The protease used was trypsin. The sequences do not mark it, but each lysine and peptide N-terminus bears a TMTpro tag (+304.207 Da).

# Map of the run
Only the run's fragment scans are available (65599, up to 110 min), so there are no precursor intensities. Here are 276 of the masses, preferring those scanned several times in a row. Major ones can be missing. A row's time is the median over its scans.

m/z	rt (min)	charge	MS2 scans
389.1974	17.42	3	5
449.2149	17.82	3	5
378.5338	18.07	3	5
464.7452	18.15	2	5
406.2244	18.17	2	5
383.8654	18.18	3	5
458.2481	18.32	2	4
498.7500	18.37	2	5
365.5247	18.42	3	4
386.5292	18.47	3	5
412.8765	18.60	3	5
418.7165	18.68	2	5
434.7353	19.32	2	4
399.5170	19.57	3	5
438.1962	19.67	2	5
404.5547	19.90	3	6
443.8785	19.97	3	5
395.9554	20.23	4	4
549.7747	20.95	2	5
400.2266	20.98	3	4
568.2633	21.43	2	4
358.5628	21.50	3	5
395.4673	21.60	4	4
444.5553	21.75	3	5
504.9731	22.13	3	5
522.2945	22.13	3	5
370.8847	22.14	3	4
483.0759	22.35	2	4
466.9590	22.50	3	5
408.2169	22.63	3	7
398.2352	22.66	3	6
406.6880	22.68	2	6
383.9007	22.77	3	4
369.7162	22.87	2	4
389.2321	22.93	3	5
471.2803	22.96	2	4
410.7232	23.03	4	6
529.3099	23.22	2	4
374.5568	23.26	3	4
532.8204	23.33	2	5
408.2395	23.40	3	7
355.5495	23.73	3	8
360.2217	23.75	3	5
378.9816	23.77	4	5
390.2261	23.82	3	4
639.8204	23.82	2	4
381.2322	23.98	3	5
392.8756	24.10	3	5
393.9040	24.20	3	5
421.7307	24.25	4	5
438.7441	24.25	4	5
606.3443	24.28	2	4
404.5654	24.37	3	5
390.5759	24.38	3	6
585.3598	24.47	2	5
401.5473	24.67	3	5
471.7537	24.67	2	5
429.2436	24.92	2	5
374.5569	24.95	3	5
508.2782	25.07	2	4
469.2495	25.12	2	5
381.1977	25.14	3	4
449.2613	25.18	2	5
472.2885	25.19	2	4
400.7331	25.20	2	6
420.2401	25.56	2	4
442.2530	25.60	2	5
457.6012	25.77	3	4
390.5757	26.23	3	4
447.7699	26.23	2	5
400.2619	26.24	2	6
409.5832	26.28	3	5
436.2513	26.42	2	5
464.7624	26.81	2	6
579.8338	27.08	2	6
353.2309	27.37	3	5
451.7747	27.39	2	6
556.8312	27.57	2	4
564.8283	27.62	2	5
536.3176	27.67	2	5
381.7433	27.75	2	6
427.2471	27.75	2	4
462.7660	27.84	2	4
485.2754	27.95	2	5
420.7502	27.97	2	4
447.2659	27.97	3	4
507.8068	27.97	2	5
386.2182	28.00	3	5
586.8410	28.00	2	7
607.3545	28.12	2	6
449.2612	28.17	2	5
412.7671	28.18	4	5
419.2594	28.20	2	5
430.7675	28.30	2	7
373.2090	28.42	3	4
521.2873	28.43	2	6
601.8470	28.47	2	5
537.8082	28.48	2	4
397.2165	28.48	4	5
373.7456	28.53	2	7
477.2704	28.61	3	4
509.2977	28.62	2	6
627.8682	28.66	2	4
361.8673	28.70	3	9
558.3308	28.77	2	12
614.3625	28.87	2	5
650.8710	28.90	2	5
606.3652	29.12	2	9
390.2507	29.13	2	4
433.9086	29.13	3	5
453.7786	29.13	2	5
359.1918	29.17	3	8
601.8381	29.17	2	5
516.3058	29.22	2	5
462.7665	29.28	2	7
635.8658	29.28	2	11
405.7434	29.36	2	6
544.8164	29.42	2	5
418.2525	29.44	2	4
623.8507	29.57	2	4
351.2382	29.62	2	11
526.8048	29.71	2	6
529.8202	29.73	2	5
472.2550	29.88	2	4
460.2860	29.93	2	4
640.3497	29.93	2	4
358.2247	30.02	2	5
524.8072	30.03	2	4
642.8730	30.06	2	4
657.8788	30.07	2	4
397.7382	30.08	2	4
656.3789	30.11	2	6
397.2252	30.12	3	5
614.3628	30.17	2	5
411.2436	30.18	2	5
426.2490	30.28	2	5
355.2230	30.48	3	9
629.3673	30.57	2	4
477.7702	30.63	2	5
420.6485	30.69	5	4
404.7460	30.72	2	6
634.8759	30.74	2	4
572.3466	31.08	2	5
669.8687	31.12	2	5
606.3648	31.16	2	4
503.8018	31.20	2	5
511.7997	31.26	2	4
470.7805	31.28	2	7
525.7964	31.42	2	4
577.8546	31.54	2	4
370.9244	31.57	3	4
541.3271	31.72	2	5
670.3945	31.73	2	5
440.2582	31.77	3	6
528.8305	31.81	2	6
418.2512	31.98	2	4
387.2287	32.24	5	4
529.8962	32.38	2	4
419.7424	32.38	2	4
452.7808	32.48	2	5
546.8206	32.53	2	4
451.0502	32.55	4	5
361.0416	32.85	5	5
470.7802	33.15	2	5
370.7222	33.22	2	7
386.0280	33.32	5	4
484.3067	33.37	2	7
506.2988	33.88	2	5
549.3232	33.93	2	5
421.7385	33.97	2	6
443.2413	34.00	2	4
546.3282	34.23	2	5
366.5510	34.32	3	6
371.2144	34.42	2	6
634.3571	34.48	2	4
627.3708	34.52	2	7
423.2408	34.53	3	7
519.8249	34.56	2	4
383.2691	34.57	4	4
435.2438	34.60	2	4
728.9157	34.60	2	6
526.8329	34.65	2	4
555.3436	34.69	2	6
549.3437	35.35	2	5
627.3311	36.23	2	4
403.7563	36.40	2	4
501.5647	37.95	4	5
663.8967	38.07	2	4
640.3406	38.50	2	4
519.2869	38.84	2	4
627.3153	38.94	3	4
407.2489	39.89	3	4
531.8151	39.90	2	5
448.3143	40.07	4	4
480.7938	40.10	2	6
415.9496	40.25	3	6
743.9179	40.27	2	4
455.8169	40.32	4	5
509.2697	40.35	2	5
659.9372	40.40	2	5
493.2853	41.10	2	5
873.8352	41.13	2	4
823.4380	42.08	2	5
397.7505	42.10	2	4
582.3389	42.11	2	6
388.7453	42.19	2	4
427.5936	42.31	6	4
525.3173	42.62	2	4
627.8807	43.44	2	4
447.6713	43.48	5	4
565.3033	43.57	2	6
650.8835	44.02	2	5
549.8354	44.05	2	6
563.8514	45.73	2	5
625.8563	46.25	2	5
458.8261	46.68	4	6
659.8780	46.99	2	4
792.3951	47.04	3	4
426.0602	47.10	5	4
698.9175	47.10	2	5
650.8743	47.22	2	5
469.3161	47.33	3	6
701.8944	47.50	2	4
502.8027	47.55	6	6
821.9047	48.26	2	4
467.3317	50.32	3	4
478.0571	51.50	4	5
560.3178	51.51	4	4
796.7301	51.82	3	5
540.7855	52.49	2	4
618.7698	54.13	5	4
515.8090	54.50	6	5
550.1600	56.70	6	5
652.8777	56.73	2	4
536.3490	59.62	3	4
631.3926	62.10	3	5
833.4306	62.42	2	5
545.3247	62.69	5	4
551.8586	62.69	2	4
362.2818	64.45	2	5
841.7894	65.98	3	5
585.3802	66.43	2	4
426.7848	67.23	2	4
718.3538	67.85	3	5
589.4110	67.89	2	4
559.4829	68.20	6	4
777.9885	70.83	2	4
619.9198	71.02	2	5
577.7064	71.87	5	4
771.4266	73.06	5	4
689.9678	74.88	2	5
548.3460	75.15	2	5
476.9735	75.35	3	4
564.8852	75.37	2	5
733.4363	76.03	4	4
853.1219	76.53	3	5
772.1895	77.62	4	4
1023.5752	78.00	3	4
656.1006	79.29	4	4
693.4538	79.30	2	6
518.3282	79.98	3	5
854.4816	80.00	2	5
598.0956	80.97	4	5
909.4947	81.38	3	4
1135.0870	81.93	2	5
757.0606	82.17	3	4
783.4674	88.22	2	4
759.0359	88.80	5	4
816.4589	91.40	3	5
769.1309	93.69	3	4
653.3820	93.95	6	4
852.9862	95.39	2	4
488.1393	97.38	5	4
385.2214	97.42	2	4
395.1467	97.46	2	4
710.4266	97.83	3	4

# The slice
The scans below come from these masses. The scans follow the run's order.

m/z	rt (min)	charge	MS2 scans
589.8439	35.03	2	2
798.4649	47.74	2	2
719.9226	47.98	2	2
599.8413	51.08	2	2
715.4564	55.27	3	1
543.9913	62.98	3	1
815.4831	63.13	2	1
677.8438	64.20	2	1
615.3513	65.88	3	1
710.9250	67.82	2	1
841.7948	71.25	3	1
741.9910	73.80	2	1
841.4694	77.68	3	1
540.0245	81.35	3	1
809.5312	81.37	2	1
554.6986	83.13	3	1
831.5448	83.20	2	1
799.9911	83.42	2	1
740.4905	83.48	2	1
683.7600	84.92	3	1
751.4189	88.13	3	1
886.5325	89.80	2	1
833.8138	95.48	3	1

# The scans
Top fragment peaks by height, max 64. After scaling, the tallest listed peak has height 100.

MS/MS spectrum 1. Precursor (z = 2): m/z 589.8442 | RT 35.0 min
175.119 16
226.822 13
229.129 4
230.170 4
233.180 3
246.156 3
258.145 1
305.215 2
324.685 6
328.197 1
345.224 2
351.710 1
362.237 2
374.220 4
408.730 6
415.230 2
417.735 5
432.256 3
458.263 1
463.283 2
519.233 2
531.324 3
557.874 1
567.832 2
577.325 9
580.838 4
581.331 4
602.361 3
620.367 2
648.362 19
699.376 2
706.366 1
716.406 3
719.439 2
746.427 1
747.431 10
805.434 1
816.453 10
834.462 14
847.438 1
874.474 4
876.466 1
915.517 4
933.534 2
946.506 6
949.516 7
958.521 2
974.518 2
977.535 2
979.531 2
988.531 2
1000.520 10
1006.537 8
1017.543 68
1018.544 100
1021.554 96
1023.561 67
Matched peaks:
175.119  y1 +R
246.156  y2 +A
345.224  y3 +V
432.256  y4 +S
531.324  y5 +V
602.361  y6 +A
716.406  y7 +N
362.237  b1 +G
463.283  b2 +T
577.325  b3 +N
648.362  b4 +A
747.431  b5 +V
834.462  b6 +S
933.534  b7 +V
229.129  y2-NH3
328.197  y3-NH3
415.230  y4-NH3
699.376  y7-NH3
816.453  b6-H2O
915.517  b7-H2O
620.367  a4
719.439  a5
580.838  prec-H2O²⁺
581.331  prec-NH3²⁺
258.145  int. AVS
305.215  cleaved tag
Best candidate: GTNAVSVAR
Assignment confidence: almost certain

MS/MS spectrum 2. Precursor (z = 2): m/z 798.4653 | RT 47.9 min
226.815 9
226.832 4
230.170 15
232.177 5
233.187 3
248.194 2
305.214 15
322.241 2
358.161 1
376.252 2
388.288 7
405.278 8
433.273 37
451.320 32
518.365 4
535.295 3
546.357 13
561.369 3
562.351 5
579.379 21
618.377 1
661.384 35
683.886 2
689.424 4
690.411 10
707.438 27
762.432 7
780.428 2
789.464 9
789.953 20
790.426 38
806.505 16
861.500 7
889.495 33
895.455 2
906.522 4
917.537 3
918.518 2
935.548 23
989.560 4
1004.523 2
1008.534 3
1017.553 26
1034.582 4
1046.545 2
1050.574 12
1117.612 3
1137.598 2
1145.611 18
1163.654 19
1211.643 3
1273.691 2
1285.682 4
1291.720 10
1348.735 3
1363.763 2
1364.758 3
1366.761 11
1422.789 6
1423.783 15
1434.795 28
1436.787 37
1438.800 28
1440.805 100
Matched peaks:
451.320  y1 +K
579.379  y2 +Q
707.438  y3 +Q
806.505  y4 +V
935.548  y5 +E
1050.574  y6 +D
1163.654  y7 +L
433.273  b1 +Q
546.357  b2 +L
661.384  b3 +D
790.426  b4 +E
889.495  b5 +V
1017.553  b6 +Q
1145.611  b7 +Q
561.369  y2-H2O
562.351  y2-NH3
689.424  y3-H2O
690.411  y3-NH3
917.537  y5-H2O
918.518  y5-NH3
405.278  a1
518.365  a2
762.432  a4
861.500  a5
989.560  a6
1117.612  a7
789.464  prec-H2O²⁺
789.953  prec-NH3²⁺
358.161  int. LDE
305.214  cleaved tag
Best candidate: QLDEVQQK
Assignment confidence: almost certain

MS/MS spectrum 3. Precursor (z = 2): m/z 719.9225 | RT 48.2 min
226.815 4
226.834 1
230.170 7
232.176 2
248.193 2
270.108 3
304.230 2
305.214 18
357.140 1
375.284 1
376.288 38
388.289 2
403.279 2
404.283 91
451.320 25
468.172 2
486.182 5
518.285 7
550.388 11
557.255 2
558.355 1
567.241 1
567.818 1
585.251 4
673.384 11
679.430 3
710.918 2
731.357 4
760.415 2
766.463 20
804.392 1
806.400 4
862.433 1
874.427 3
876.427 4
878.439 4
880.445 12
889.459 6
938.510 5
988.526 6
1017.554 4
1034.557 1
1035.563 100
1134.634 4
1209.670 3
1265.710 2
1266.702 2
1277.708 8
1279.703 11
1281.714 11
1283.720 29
Matched peaks:
451.320  y1 +K
550.388  y2 +V
679.430  y3 +E
766.463  y4 +S
938.510  y6 +GD
1035.563  y7 +P
518.285  y7²⁺
404.283  b1 +V
558.355  b3 +PG
673.384  b4 +D
760.415  b5 +S
889.459  b6 +E
988.526  b7 +V
1017.554  y7-H2O
376.288  a1
710.918  prec-H2O²⁺
270.108  int. PGD
357.140  int. PGDS
486.182  int. PGDSE
585.251  int. PGDSEV
305.214  cleaved tag
Best candidate: VPGDSEVK
Assignment confidence: almost certain

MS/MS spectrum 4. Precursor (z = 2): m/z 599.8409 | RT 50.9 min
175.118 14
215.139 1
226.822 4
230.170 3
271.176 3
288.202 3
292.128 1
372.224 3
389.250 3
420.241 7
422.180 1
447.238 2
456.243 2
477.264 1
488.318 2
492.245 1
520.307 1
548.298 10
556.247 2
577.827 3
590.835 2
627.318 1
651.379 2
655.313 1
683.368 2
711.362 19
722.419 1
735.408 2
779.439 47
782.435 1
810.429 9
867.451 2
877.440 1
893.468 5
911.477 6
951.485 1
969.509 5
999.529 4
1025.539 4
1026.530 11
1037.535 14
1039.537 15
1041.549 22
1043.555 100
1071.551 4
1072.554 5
Matched peaks:
175.118  y1 +R
288.202  y2 +L
389.250  y3 +T
488.318  y4 +V
651.379  y5 +Y
722.419  y6 +A
779.439  y7 +G
420.241  b1 +D
477.264  b2 +G
548.298  b3 +A
711.362  b4 +Y
810.429  b5 +V
911.477  b6 +T
271.176  y2-NH3
372.224  y3-NH3
893.468  b6-H2O
520.307  a3
683.368  a4
782.435  a5
590.835  prec-H2O²⁺
292.128  int. GAY
Best candidate: DGAYVTLR
Assignment confidence: almost certain

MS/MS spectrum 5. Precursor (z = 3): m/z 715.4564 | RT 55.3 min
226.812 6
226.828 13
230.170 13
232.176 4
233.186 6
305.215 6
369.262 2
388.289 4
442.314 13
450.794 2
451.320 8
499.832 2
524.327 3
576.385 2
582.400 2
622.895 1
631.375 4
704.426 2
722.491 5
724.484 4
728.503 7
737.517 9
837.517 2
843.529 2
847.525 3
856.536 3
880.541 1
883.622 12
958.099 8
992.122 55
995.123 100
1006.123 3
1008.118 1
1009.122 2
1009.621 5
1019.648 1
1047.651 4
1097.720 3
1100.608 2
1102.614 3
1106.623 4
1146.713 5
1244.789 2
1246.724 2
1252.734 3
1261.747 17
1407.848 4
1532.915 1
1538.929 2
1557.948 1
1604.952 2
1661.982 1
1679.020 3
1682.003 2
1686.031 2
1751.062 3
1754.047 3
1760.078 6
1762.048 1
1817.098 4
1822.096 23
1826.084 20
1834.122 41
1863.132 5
Matched peaks:
451.320  y1 +K
883.622  y2 +K
442.314  y2²⁺
499.832  y3²⁺ +D
1097.720  y4 +V
1244.789  y5 +F
622.895  y5²⁺
1407.848  y6 +Y
704.426  y6²⁺
737.517  b1 +K
369.262  b1²⁺
450.794  b2²⁺ +Y
1047.651  b3 +F
524.327  b3²⁺
1146.713  b4 +V
1261.747  b5 +D
631.375  b5²⁺
847.525  b6²⁺ +K
1019.648  a3
305.215  cleaved tag
Best candidate: KYFVDKK
Assignment confidence: almost certain

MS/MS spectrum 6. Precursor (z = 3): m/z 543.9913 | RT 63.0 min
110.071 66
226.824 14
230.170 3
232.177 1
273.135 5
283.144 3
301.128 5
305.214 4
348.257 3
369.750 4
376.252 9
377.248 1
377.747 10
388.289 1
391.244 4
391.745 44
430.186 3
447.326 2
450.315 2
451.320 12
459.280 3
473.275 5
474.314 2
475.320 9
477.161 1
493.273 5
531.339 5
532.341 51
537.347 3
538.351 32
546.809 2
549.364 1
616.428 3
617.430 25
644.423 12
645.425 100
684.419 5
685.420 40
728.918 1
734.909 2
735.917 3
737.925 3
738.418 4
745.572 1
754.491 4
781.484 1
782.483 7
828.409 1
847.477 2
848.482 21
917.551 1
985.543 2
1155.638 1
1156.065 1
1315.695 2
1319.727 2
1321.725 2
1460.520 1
Matched peaks:
451.320  y1 +K
538.351  y2 +S
685.420  y3 +F
848.482  y4 +Y
985.543  y5 +H
493.273  y5²⁺
1155.638  y7 +GL
376.252  b1 +A
475.320  b2 +V
532.341  b3 +G
645.425  b4 +L
782.483  b5 +H
391.745  b5²⁺
473.275  b6²⁺ +Y
546.809  b7²⁺ +F
348.257  a1
447.326  a2
617.430  a4
754.491  a5
273.135  int. HY-CO
301.128  int. HY
110.071  H immonium
305.214  cleaved tag
Best candidate: AVGLHYFSK
Assignment confidence: almost certain

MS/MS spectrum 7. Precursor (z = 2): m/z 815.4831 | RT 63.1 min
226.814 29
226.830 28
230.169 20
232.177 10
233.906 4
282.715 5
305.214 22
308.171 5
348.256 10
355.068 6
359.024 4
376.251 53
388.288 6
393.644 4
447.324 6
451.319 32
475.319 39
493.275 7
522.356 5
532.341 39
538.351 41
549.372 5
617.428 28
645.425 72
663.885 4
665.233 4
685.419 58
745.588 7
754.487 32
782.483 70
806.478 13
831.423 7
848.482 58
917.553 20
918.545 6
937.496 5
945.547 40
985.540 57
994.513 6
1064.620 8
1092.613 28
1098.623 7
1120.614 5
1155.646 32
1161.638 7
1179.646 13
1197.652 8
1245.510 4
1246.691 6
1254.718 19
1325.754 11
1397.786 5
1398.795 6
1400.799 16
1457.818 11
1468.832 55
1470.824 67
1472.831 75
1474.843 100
Same neutral mass as scan 6, in a different charge state and at about the same time. Shared peaks include scan 6's b5, y1, y2, y3, y4, y5, y5²⁺ and y7.
Matched peaks:
451.319  y1 +K
538.351  y2 +S
685.419  y3 +F
848.482  y4 +Y
985.540  y5 +H
493.275  y5²⁺
1098.623  y6 +L
1155.646  y7 +G
1254.718  y8 +V
376.251  b1 +A
475.319  b2 +V
532.341  b3 +G
645.425  b4 +L
782.483  b5 +H
945.547  b6 +Y
1092.613  b7 +F
1179.646  b8 +S
1161.638  b8-H2O
348.256  a1
447.324  a2
617.428  a4
754.487  a5
917.553  a6
1064.620  a7
806.478  prec-H2O²⁺
308.171  int. GLH
305.214  cleaved tag
Best candidate: AVGLHYFSK
Assignment confidence: almost certain

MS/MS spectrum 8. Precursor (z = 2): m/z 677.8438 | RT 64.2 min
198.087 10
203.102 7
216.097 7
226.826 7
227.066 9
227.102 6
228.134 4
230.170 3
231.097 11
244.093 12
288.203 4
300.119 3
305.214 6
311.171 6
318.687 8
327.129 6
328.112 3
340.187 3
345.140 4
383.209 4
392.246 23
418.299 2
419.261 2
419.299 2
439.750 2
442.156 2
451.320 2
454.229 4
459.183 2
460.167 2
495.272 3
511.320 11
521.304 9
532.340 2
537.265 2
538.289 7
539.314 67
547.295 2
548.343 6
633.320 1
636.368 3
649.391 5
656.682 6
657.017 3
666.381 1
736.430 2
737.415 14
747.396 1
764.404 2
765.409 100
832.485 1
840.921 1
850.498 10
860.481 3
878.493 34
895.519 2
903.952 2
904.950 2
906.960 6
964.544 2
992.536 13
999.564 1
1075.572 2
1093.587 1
Matched peaks:
392.246  b1 +S
539.314  b2 +F
636.368  b3 +P
765.409  b4 +E
878.493  b5 +L
992.536  b6 +N
1093.587  b7 +T
244.093  y2-H2O
345.140  y3-H2O
459.183  y4-H2O
460.167  y4-NH3
521.304  b2-H2O
747.396  b4-H2O
860.481  b5-H2O
1075.572  b7-H2O
511.320  a2
737.415  a4
850.498  a5
964.544  a6
198.087  int. NT-H2O
203.102  int. TE-CO
216.097  int. NT
227.102  int. PE
228.134  int. LN
231.097  int. TE
340.187  int. PEL
454.229  int. PELN
305.214  cleaved tag
Best candidate: SFPELNTEN
Assignment confidence: almost certain

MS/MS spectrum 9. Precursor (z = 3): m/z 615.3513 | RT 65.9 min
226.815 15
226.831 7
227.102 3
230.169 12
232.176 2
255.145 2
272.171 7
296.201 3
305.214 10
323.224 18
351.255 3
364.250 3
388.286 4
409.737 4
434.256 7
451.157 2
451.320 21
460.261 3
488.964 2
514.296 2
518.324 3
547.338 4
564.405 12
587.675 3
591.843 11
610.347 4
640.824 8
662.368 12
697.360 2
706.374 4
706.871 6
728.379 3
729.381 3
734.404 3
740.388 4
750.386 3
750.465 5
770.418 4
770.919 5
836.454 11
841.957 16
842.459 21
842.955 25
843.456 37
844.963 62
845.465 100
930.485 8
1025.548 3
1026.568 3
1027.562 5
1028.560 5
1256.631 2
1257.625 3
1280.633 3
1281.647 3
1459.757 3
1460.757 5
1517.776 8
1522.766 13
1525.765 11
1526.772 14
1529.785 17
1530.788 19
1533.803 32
Matched peaks:
451.320  y1 +K
564.405  y2 +L
750.465  y4 +GE
1026.568  y6 +EF
591.843  y7²⁺ +R
434.256  b1 +E
547.338  b2 +L
662.368  b3 +D
409.737  b4²⁺ +R
1280.633  b8
640.824  b8²⁺
697.360  b9²⁺ +L
930.485  b5-NH3
305.214  cleaved tag
1281.647  b8+i
Best candidate: ELDREFGELK
Assignment confidence: almost certain

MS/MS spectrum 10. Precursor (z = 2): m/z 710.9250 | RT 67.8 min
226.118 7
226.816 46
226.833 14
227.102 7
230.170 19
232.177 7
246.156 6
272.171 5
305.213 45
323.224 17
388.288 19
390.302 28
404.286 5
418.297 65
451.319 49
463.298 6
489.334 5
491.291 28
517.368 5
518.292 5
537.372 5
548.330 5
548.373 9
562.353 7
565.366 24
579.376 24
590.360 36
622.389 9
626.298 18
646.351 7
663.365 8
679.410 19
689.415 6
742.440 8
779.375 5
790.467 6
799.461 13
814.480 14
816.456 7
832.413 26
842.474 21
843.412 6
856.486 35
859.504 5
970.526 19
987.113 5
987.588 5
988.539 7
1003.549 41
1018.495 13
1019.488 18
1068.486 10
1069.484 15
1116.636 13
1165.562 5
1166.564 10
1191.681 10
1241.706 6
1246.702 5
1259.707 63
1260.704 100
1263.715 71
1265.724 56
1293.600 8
Matched peaks:
451.319  y1 +K
579.376  y2 +Q
742.440  y3 +Y
799.461  y4 +G
856.486  y5 +G
1003.549  y6 +F
418.297  b1 +L
565.366  b2 +F
622.389  b3 +G
679.410  b4 +G
842.474  b5 +Y
970.526  b6 +Q
562.353  y2-NH3
390.302  a1
537.372  a2
814.480  a5
305.213  cleaved tag
Best candidate: LFGGYQK
Assignment confidence: almost certain

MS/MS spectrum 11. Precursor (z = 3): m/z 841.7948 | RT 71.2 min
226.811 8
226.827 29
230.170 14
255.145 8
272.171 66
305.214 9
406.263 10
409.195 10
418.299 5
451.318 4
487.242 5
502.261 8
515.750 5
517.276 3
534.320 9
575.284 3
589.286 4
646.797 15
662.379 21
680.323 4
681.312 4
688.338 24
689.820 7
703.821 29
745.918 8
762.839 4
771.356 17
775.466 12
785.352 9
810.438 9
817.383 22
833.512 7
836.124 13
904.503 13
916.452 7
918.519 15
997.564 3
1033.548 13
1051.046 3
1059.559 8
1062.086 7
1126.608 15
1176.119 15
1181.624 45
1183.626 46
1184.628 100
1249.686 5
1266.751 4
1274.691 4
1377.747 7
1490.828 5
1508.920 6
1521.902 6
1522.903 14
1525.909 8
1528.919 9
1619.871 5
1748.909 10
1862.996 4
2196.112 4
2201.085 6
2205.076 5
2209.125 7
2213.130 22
Matched peaks:
272.171  y2 +PR
502.261  y4 +TQ(deam)
688.338  y5 +W
817.383  y6 +E
409.195  y6²⁺
1249.686  y7 +K
1377.747  y8 +Q
1490.828  y9 +L
745.918  y9²⁺
1619.871  y10 +E
810.438  y10²⁺
1748.909  y11 +E
1059.559  y14²⁺ +QQI
406.263  b1 +T
534.320  b2 +Q
662.379  b3 +Q
775.466  b4 +I
904.503  b5 +E
1033.548  b6 +E
1274.691  b8 +LQ
918.519  b10²⁺ +KE
1062.086  b12²⁺ +WT
1126.608  b13²⁺ +Q(deam)
255.145  y2-NH3
1051.046  y14-NH3²⁺
836.124  prec-NH3³⁺
305.214  cleaved tag
Best candidate: TQQIEELQKEWTQ(deam)PR
Assignment confidence: almost certain

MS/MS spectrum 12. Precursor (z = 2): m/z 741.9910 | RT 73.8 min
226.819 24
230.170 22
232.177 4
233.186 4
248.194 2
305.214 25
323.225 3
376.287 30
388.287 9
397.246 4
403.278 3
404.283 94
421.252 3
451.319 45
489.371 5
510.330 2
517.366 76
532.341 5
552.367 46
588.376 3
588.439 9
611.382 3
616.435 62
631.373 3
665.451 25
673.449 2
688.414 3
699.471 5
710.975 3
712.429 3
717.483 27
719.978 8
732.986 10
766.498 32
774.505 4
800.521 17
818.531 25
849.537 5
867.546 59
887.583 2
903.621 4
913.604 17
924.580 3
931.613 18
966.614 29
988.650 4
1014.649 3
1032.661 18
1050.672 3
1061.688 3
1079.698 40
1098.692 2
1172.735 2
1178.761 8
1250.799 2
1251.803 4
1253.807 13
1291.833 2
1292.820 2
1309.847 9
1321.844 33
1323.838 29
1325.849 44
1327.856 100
Matched peaks:
451.319  y1 +K
552.367  y2 +T
665.451  y3 +L
766.498  y4 +T
867.546  y5 +T
966.614  y6 +V
1079.698  y7 +L
404.283  b1 +V
517.366  b2 +L
616.435  b3 +V
717.483  b4 +T
818.531  b5 +T
931.613  b6 +L
1032.661  b7 +T
849.537  y5-H2O
1061.688  y7-H2O
699.471  b4-H2O
800.521  b5-H2O
913.604  b6-H2O
1014.649  b7-H2O
376.287  a1
489.371  a2
588.439  a3
903.621  a6
732.986  prec-H2O²⁺
305.214  cleaved tag
Best candidate: VLVTTLTK
Assignment confidence: almost certain

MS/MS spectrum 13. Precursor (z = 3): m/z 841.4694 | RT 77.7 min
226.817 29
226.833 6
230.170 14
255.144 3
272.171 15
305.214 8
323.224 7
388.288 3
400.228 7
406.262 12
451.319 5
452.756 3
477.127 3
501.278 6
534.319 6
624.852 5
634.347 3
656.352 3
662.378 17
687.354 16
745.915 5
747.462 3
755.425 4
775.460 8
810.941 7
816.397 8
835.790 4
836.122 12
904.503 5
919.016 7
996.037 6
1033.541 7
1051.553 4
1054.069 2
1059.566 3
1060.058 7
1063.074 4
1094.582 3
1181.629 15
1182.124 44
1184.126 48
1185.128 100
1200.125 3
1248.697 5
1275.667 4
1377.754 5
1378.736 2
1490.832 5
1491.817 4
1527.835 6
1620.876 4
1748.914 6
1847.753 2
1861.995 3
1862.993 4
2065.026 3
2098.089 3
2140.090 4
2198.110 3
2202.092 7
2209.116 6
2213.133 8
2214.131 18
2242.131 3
Compared with scan 11, the neutral mass is about 0.98 Da lighter. The peaks in common include that scan's b1, b2, b3, b4, b5, b6 and y2. Moved by the same mass: that scan's y4 to 501.278, y5 to 687.354, y6 to 816.397, y7 to 1248.697.
Matched peaks:
272.171  y2 +PR
400.228  y3 +Q
501.278  y4 +T
687.354  y5 +W
816.397  y6 +E
1248.697  y7 +K
624.852  y7²⁺
406.262  b1 +T
534.319  b2 +Q
662.378  b3 +Q
775.460  b4 +I
904.503  b5 +E
1033.541  b6 +E
255.144  y2-NH3
747.462  a4
835.790  prec-NH3³⁺
305.214  cleaved tag
836.122  prec-NH3³⁺+i
Best candidate: TQQIEELQKEWTQPR
Assignment confidence: almost certain

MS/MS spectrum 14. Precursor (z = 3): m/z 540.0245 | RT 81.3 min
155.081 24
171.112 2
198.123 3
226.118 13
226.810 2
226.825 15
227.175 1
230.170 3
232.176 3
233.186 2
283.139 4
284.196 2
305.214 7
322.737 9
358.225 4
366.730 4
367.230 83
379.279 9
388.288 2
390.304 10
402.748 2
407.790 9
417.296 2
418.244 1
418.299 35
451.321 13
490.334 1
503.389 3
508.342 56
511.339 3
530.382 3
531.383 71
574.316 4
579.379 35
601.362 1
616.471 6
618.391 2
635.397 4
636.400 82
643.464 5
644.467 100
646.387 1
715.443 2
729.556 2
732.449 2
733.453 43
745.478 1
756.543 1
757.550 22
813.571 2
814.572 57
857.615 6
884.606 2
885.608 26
Matched peaks:
451.321  y1 +K
508.342  y2 +G
579.379  y3 +A
636.400  y4 +G
733.453  y5 +P
367.230  y5²⁺
402.748  y6²⁺ +A
418.299  b1 +I
531.383  b2 +I
644.467  b3 +L
757.550  b4 +L
814.572  b5 +G
885.608  b6 +A
490.334  y2-H2O
618.391  y4-H2O
390.304  a1
503.389  a2
616.471  a3
729.556  a4
857.615  a6
155.081  int. PG
171.112  int. LG
226.118  int. GAP
227.175  int. IL
283.139  int. GAPG
284.196  int. LLG
305.214  cleaved tag
Best candidate: IILLGAPGAGK
Assignment confidence: almost certain

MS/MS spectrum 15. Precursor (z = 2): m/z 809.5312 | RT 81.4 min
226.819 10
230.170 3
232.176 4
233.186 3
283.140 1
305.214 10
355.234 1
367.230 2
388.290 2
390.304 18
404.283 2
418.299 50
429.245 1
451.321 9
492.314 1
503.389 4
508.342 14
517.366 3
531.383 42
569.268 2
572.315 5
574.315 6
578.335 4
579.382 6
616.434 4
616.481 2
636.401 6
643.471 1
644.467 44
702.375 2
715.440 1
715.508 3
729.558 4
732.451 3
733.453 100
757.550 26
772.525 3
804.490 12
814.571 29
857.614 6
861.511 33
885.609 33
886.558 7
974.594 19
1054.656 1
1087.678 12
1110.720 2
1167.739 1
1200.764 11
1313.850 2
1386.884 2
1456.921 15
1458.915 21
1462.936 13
Same neutral mass as scan 14, in a different charge state and at about the same time. Recurring here: that scan's b5, b6, y1, y2, y3, y4, y5 and y5²⁺.
Matched peaks:
451.321  y1 +K
508.342  y2 +G
579.382  y3 +A
636.401  y4 +G
733.453  y5 +P
367.230  y5²⁺
804.490  y6 +A
861.511  y7 +G
974.594  y8 +L
1087.678  y9 +L
1200.764  y10 +I
418.299  b1 +I
531.383  b2 +I
644.467  b3 +L
757.550  b4 +L
814.571  b5 +G
885.609  b6 +A
1110.720  b9 +PGA
1167.739  b10 +G
390.304  a1
503.389  a2
729.558  a4
857.614  a6
283.140  int. GAPG
355.234  int. LLGA
305.214  cleaved tag
Best candidate: IILLGAPGAGK
Assignment confidence: almost certain

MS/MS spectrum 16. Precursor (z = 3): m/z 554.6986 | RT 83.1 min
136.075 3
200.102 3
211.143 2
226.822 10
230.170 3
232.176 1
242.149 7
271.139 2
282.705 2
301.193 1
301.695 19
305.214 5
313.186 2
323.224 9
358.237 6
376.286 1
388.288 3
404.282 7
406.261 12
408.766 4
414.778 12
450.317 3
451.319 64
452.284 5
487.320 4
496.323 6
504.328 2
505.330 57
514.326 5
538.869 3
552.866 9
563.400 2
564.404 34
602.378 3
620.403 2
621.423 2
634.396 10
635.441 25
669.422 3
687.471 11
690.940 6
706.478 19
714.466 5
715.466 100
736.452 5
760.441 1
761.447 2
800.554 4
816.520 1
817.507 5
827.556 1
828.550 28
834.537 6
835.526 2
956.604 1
Matched peaks:
451.319  y1 +K
564.404  y2 +L
282.705  y2²⁺
635.441  y3 +A
706.478  y4 +A
834.537  y5 +Q
406.261  b1 +T
505.330  b2 +V
602.378  b3 +P
715.466  b4 +L
828.550  b5 +I
956.604  b6 +Q
817.507  y5-NH3
620.403  y9-NH3²⁺
487.320  b2-H2O
687.471  a4
800.554  a5
200.102  int. QA
211.143  int. PL
242.149  int. IQ
271.139  int. QAA
313.186  int. IQA
452.284  int. PLIQ
305.214  cleaved tag
Best candidate: TVPLIQAALK
Assignment confidence: almost certain

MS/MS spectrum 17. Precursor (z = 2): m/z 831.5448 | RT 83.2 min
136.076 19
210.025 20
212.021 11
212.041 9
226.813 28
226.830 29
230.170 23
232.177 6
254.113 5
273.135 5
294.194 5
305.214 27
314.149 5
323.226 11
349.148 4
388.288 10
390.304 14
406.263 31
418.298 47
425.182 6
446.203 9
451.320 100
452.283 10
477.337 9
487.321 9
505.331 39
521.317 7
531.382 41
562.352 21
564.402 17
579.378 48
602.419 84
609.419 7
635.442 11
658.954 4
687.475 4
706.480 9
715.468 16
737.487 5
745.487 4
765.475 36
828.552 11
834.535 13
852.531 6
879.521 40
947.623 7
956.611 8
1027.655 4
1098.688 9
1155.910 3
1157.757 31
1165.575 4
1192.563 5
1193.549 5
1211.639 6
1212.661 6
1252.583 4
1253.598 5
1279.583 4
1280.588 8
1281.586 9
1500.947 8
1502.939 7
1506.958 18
The same neutral mass as scan 16, at another charge and at about the same time. The peaks in common include scan 16's b4, b5, b6, y1, y2, y3, y4 and y5.
Matched peaks:
451.320  y1 +K
564.402  y2 +L
635.442  y3 +A
706.480  y4 +A
834.535  y5 +Q
947.623  y6 +I
1157.757  y8 +PL
579.378  y8²⁺
406.263  b1 +T
505.331  b2 +V
715.468  b4 +PL
828.552  b5 +I
956.611  b6 +Q
1027.655  b7 +A
1098.688  b8 +A
487.321  b2-H2O
477.337  a2
687.475  a4
305.214  cleaved tag
Best candidate: TVPLIQAALK
Assignment confidence: almost certain

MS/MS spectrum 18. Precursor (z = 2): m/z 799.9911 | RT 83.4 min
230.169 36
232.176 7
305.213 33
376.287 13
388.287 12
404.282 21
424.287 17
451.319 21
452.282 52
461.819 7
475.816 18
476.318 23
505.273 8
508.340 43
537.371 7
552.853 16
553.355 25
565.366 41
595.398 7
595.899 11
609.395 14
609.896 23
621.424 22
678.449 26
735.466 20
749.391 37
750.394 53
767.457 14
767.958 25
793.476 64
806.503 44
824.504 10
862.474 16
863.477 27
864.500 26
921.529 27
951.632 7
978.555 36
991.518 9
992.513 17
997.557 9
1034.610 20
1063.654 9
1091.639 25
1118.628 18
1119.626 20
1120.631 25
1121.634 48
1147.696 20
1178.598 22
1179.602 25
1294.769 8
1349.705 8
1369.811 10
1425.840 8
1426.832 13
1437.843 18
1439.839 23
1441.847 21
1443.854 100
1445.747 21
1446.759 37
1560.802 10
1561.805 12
Matched peaks:
451.319  y1 +K
508.340  y2 +G
621.424  y3 +L
735.466  y4 +N
806.503  y5 +A
921.529  y6 +D
1034.610  y7 +L
1147.696  y8 +L
452.282  b1 +F
565.366  b2 +L
678.449  b3 +L
793.476  b4 +D
978.555  b6 +AN
1091.639  b7 +L
424.287  a1
537.371  a2
305.213  cleaved tag
Best candidate: FLLDANLGK
Assignment confidence: almost certain
Looks chimeric with: VKNPGLWELPFGTTAR [z=3] - y5 505.273, y7 749.391, y8 862.474, y9 991.518

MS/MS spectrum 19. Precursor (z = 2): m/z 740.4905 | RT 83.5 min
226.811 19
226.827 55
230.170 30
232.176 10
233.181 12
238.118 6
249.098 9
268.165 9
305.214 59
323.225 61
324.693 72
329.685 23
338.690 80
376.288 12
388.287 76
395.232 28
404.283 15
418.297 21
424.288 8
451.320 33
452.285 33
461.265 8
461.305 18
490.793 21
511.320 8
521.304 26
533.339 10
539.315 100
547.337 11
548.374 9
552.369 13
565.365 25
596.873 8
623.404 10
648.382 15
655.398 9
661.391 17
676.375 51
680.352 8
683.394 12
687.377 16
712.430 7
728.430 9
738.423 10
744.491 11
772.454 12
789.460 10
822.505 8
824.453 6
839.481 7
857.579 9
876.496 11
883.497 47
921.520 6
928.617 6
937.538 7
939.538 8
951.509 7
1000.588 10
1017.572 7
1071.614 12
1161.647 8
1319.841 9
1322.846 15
Matched peaks:
451.320  y1 +K
552.369  y2 +T
623.404  y3 +A
461.305  b2 +GV
744.491  b5 +LGL
857.579  b6 +I
928.617  b7 +A
305.214  cleaved tag
Best candidate: GVLGLIATK
Assignment confidence: highly likely

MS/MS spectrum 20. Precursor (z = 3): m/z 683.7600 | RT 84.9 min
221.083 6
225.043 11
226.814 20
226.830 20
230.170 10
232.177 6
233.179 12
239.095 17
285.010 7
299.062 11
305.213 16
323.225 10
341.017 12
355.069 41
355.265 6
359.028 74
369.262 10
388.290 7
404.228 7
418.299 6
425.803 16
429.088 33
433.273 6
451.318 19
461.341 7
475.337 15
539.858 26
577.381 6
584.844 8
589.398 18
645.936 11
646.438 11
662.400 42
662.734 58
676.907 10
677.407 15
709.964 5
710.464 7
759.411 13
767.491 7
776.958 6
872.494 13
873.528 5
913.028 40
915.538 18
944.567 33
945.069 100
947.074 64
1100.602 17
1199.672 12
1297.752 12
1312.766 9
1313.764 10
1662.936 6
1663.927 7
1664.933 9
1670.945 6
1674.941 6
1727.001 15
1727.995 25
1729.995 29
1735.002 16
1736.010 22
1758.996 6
Matched peaks:
404.228  y4
759.411  y7 +QNL
872.494  y8 +I
1100.602  y10 +EV
1199.672  y11 +V
1312.766  y12 +L
369.262  b1²⁺ +K
425.803  b2²⁺ +L
475.337  b3²⁺ +V
539.858  b4²⁺ +E
589.398  b5²⁺ +V
645.936  b6²⁺ +I
709.964  b7²⁺ +Q
305.213  cleaved tag
646.438  b6²⁺+i
710.464  b7²⁺+i
1313.764  y12+i
Best candidate: KLVEVIQNLSAAR
Assignment confidence: almost certain

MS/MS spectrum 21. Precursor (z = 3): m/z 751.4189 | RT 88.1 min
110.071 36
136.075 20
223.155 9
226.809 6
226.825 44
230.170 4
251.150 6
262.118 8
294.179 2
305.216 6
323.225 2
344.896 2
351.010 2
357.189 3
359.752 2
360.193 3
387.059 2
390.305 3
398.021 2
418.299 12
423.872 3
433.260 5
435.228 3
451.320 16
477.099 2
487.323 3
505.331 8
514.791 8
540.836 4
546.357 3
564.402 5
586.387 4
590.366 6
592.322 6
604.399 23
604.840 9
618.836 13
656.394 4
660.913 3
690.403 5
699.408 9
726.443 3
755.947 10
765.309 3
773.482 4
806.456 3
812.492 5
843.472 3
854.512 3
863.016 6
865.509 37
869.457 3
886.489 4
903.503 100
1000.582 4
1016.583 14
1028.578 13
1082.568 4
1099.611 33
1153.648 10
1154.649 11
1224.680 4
Matched peaks:
592.322  y5
806.456  y7 +TI
903.503  y8 +P
1016.583  y9 +L
1153.648  y10 +H
1224.680  y11 +A
418.299  b1 +L
505.331  b2 +S
604.399  b3 +V
865.509  b5 +FN
1028.578  b6 +Y
1099.611  b7 +A
618.836  b8²⁺ +H
357.189  y3-NH3
886.489  y8-NH3
487.323  b2-H2O
586.387  b3-H2O
390.305  a1
1000.582  a6
223.155  int. HL-CO
251.150  int. HL
262.118  int. FN
110.071  H immonium
136.075  Y immonium
305.216  cleaved tag
1154.649  y10+i
Best candidate: LSVFNYAHLPTIFAAQR
Assignment confidence: more likely than not
Other candidates: LSVFNYAHLPTLFAAQR - less likely
Mass alone cannot separate the I and L versions.

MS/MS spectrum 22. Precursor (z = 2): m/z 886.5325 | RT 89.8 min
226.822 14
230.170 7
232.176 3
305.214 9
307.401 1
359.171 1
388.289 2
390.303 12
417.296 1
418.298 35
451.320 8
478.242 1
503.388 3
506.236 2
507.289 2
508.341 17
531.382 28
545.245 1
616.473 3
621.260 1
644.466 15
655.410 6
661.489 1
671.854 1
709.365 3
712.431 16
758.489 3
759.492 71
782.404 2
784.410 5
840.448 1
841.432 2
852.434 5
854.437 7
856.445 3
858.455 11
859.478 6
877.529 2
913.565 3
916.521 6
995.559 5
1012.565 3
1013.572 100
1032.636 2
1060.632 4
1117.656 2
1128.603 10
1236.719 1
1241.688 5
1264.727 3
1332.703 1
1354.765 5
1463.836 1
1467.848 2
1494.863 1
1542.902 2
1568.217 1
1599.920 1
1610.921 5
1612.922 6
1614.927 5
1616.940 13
Matched peaks:
451.320  y1 +K
508.341  y2 +G
655.410  y3 +F
712.431  y4 +G
916.521  y6 +GF
1013.572  y7 +P
507.289  y7²⁺
1128.603  y8 +D
1241.688  y9 +L
1354.765  y10 +L
418.298  b1 +L
531.382  b2 +L
644.466  b3 +L
759.492  b4 +D
913.565  b6 +PG
1060.632  b7 +F
1117.656  b8 +G
1264.727  b9 +F
390.303  a1
503.388  a2
616.473  a3
1032.636  a7
877.529  prec-H2O²⁺
359.171  int. PGFG
506.236  int. PGFGF
305.214  cleaved tag
Best candidate: LLLDPGFGFGK
Assignment confidence: almost certain

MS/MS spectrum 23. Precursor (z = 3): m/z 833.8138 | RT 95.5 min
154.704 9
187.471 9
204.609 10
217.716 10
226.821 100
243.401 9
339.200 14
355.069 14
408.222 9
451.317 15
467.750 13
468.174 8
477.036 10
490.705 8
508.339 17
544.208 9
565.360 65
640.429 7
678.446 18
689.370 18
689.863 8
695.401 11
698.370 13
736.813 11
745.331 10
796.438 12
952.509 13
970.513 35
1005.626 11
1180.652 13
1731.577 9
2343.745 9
Matched peaks:
451.317  y1 +K
508.339  y2 +G
565.360  y3 +G
678.446  y4 +L
1005.626  y7 +VDL
695.401  b3 +YIN
970.513  b6 +TSS
1180.652  b8 +PL
952.509  b6-H2O
339.200  int. PLQ
Best candidate: YINTSSPLQSVVDLLGGK
Assignment confidence: almost certain

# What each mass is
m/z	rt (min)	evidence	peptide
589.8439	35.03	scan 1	GTNAVSVAR
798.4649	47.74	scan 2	QLDEVQQK
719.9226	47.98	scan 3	VPGDSEVK
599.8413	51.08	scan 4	DGAYVTLR
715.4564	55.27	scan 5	KYFVDKK
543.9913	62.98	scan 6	AVGLHYFSK
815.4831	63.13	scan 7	AVGLHYFSK
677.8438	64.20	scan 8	SFPELNTEN
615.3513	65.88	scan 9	ELDREFGELK
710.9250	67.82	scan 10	LFGGYQK
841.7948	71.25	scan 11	TQQIEELQKEWTQ(deam)PR
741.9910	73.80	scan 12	VLVTTLTK
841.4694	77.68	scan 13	TQQIEELQKEWTQPR
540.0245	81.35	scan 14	IILLGAPGAGK
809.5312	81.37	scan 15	IILLGAPGAGK
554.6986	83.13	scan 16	TVPLIQAALK
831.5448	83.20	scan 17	TVPLIQAALK
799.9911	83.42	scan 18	FLLDANLGK
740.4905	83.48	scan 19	GVLGLIATK
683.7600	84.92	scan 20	KLVEVIQNLSAAR
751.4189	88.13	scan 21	LSVFNYAHLPTIFAAQR (I or L uncertain)
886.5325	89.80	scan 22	LLLDPGFGFGK
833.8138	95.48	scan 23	YINTSSPLQSVVDLLGGK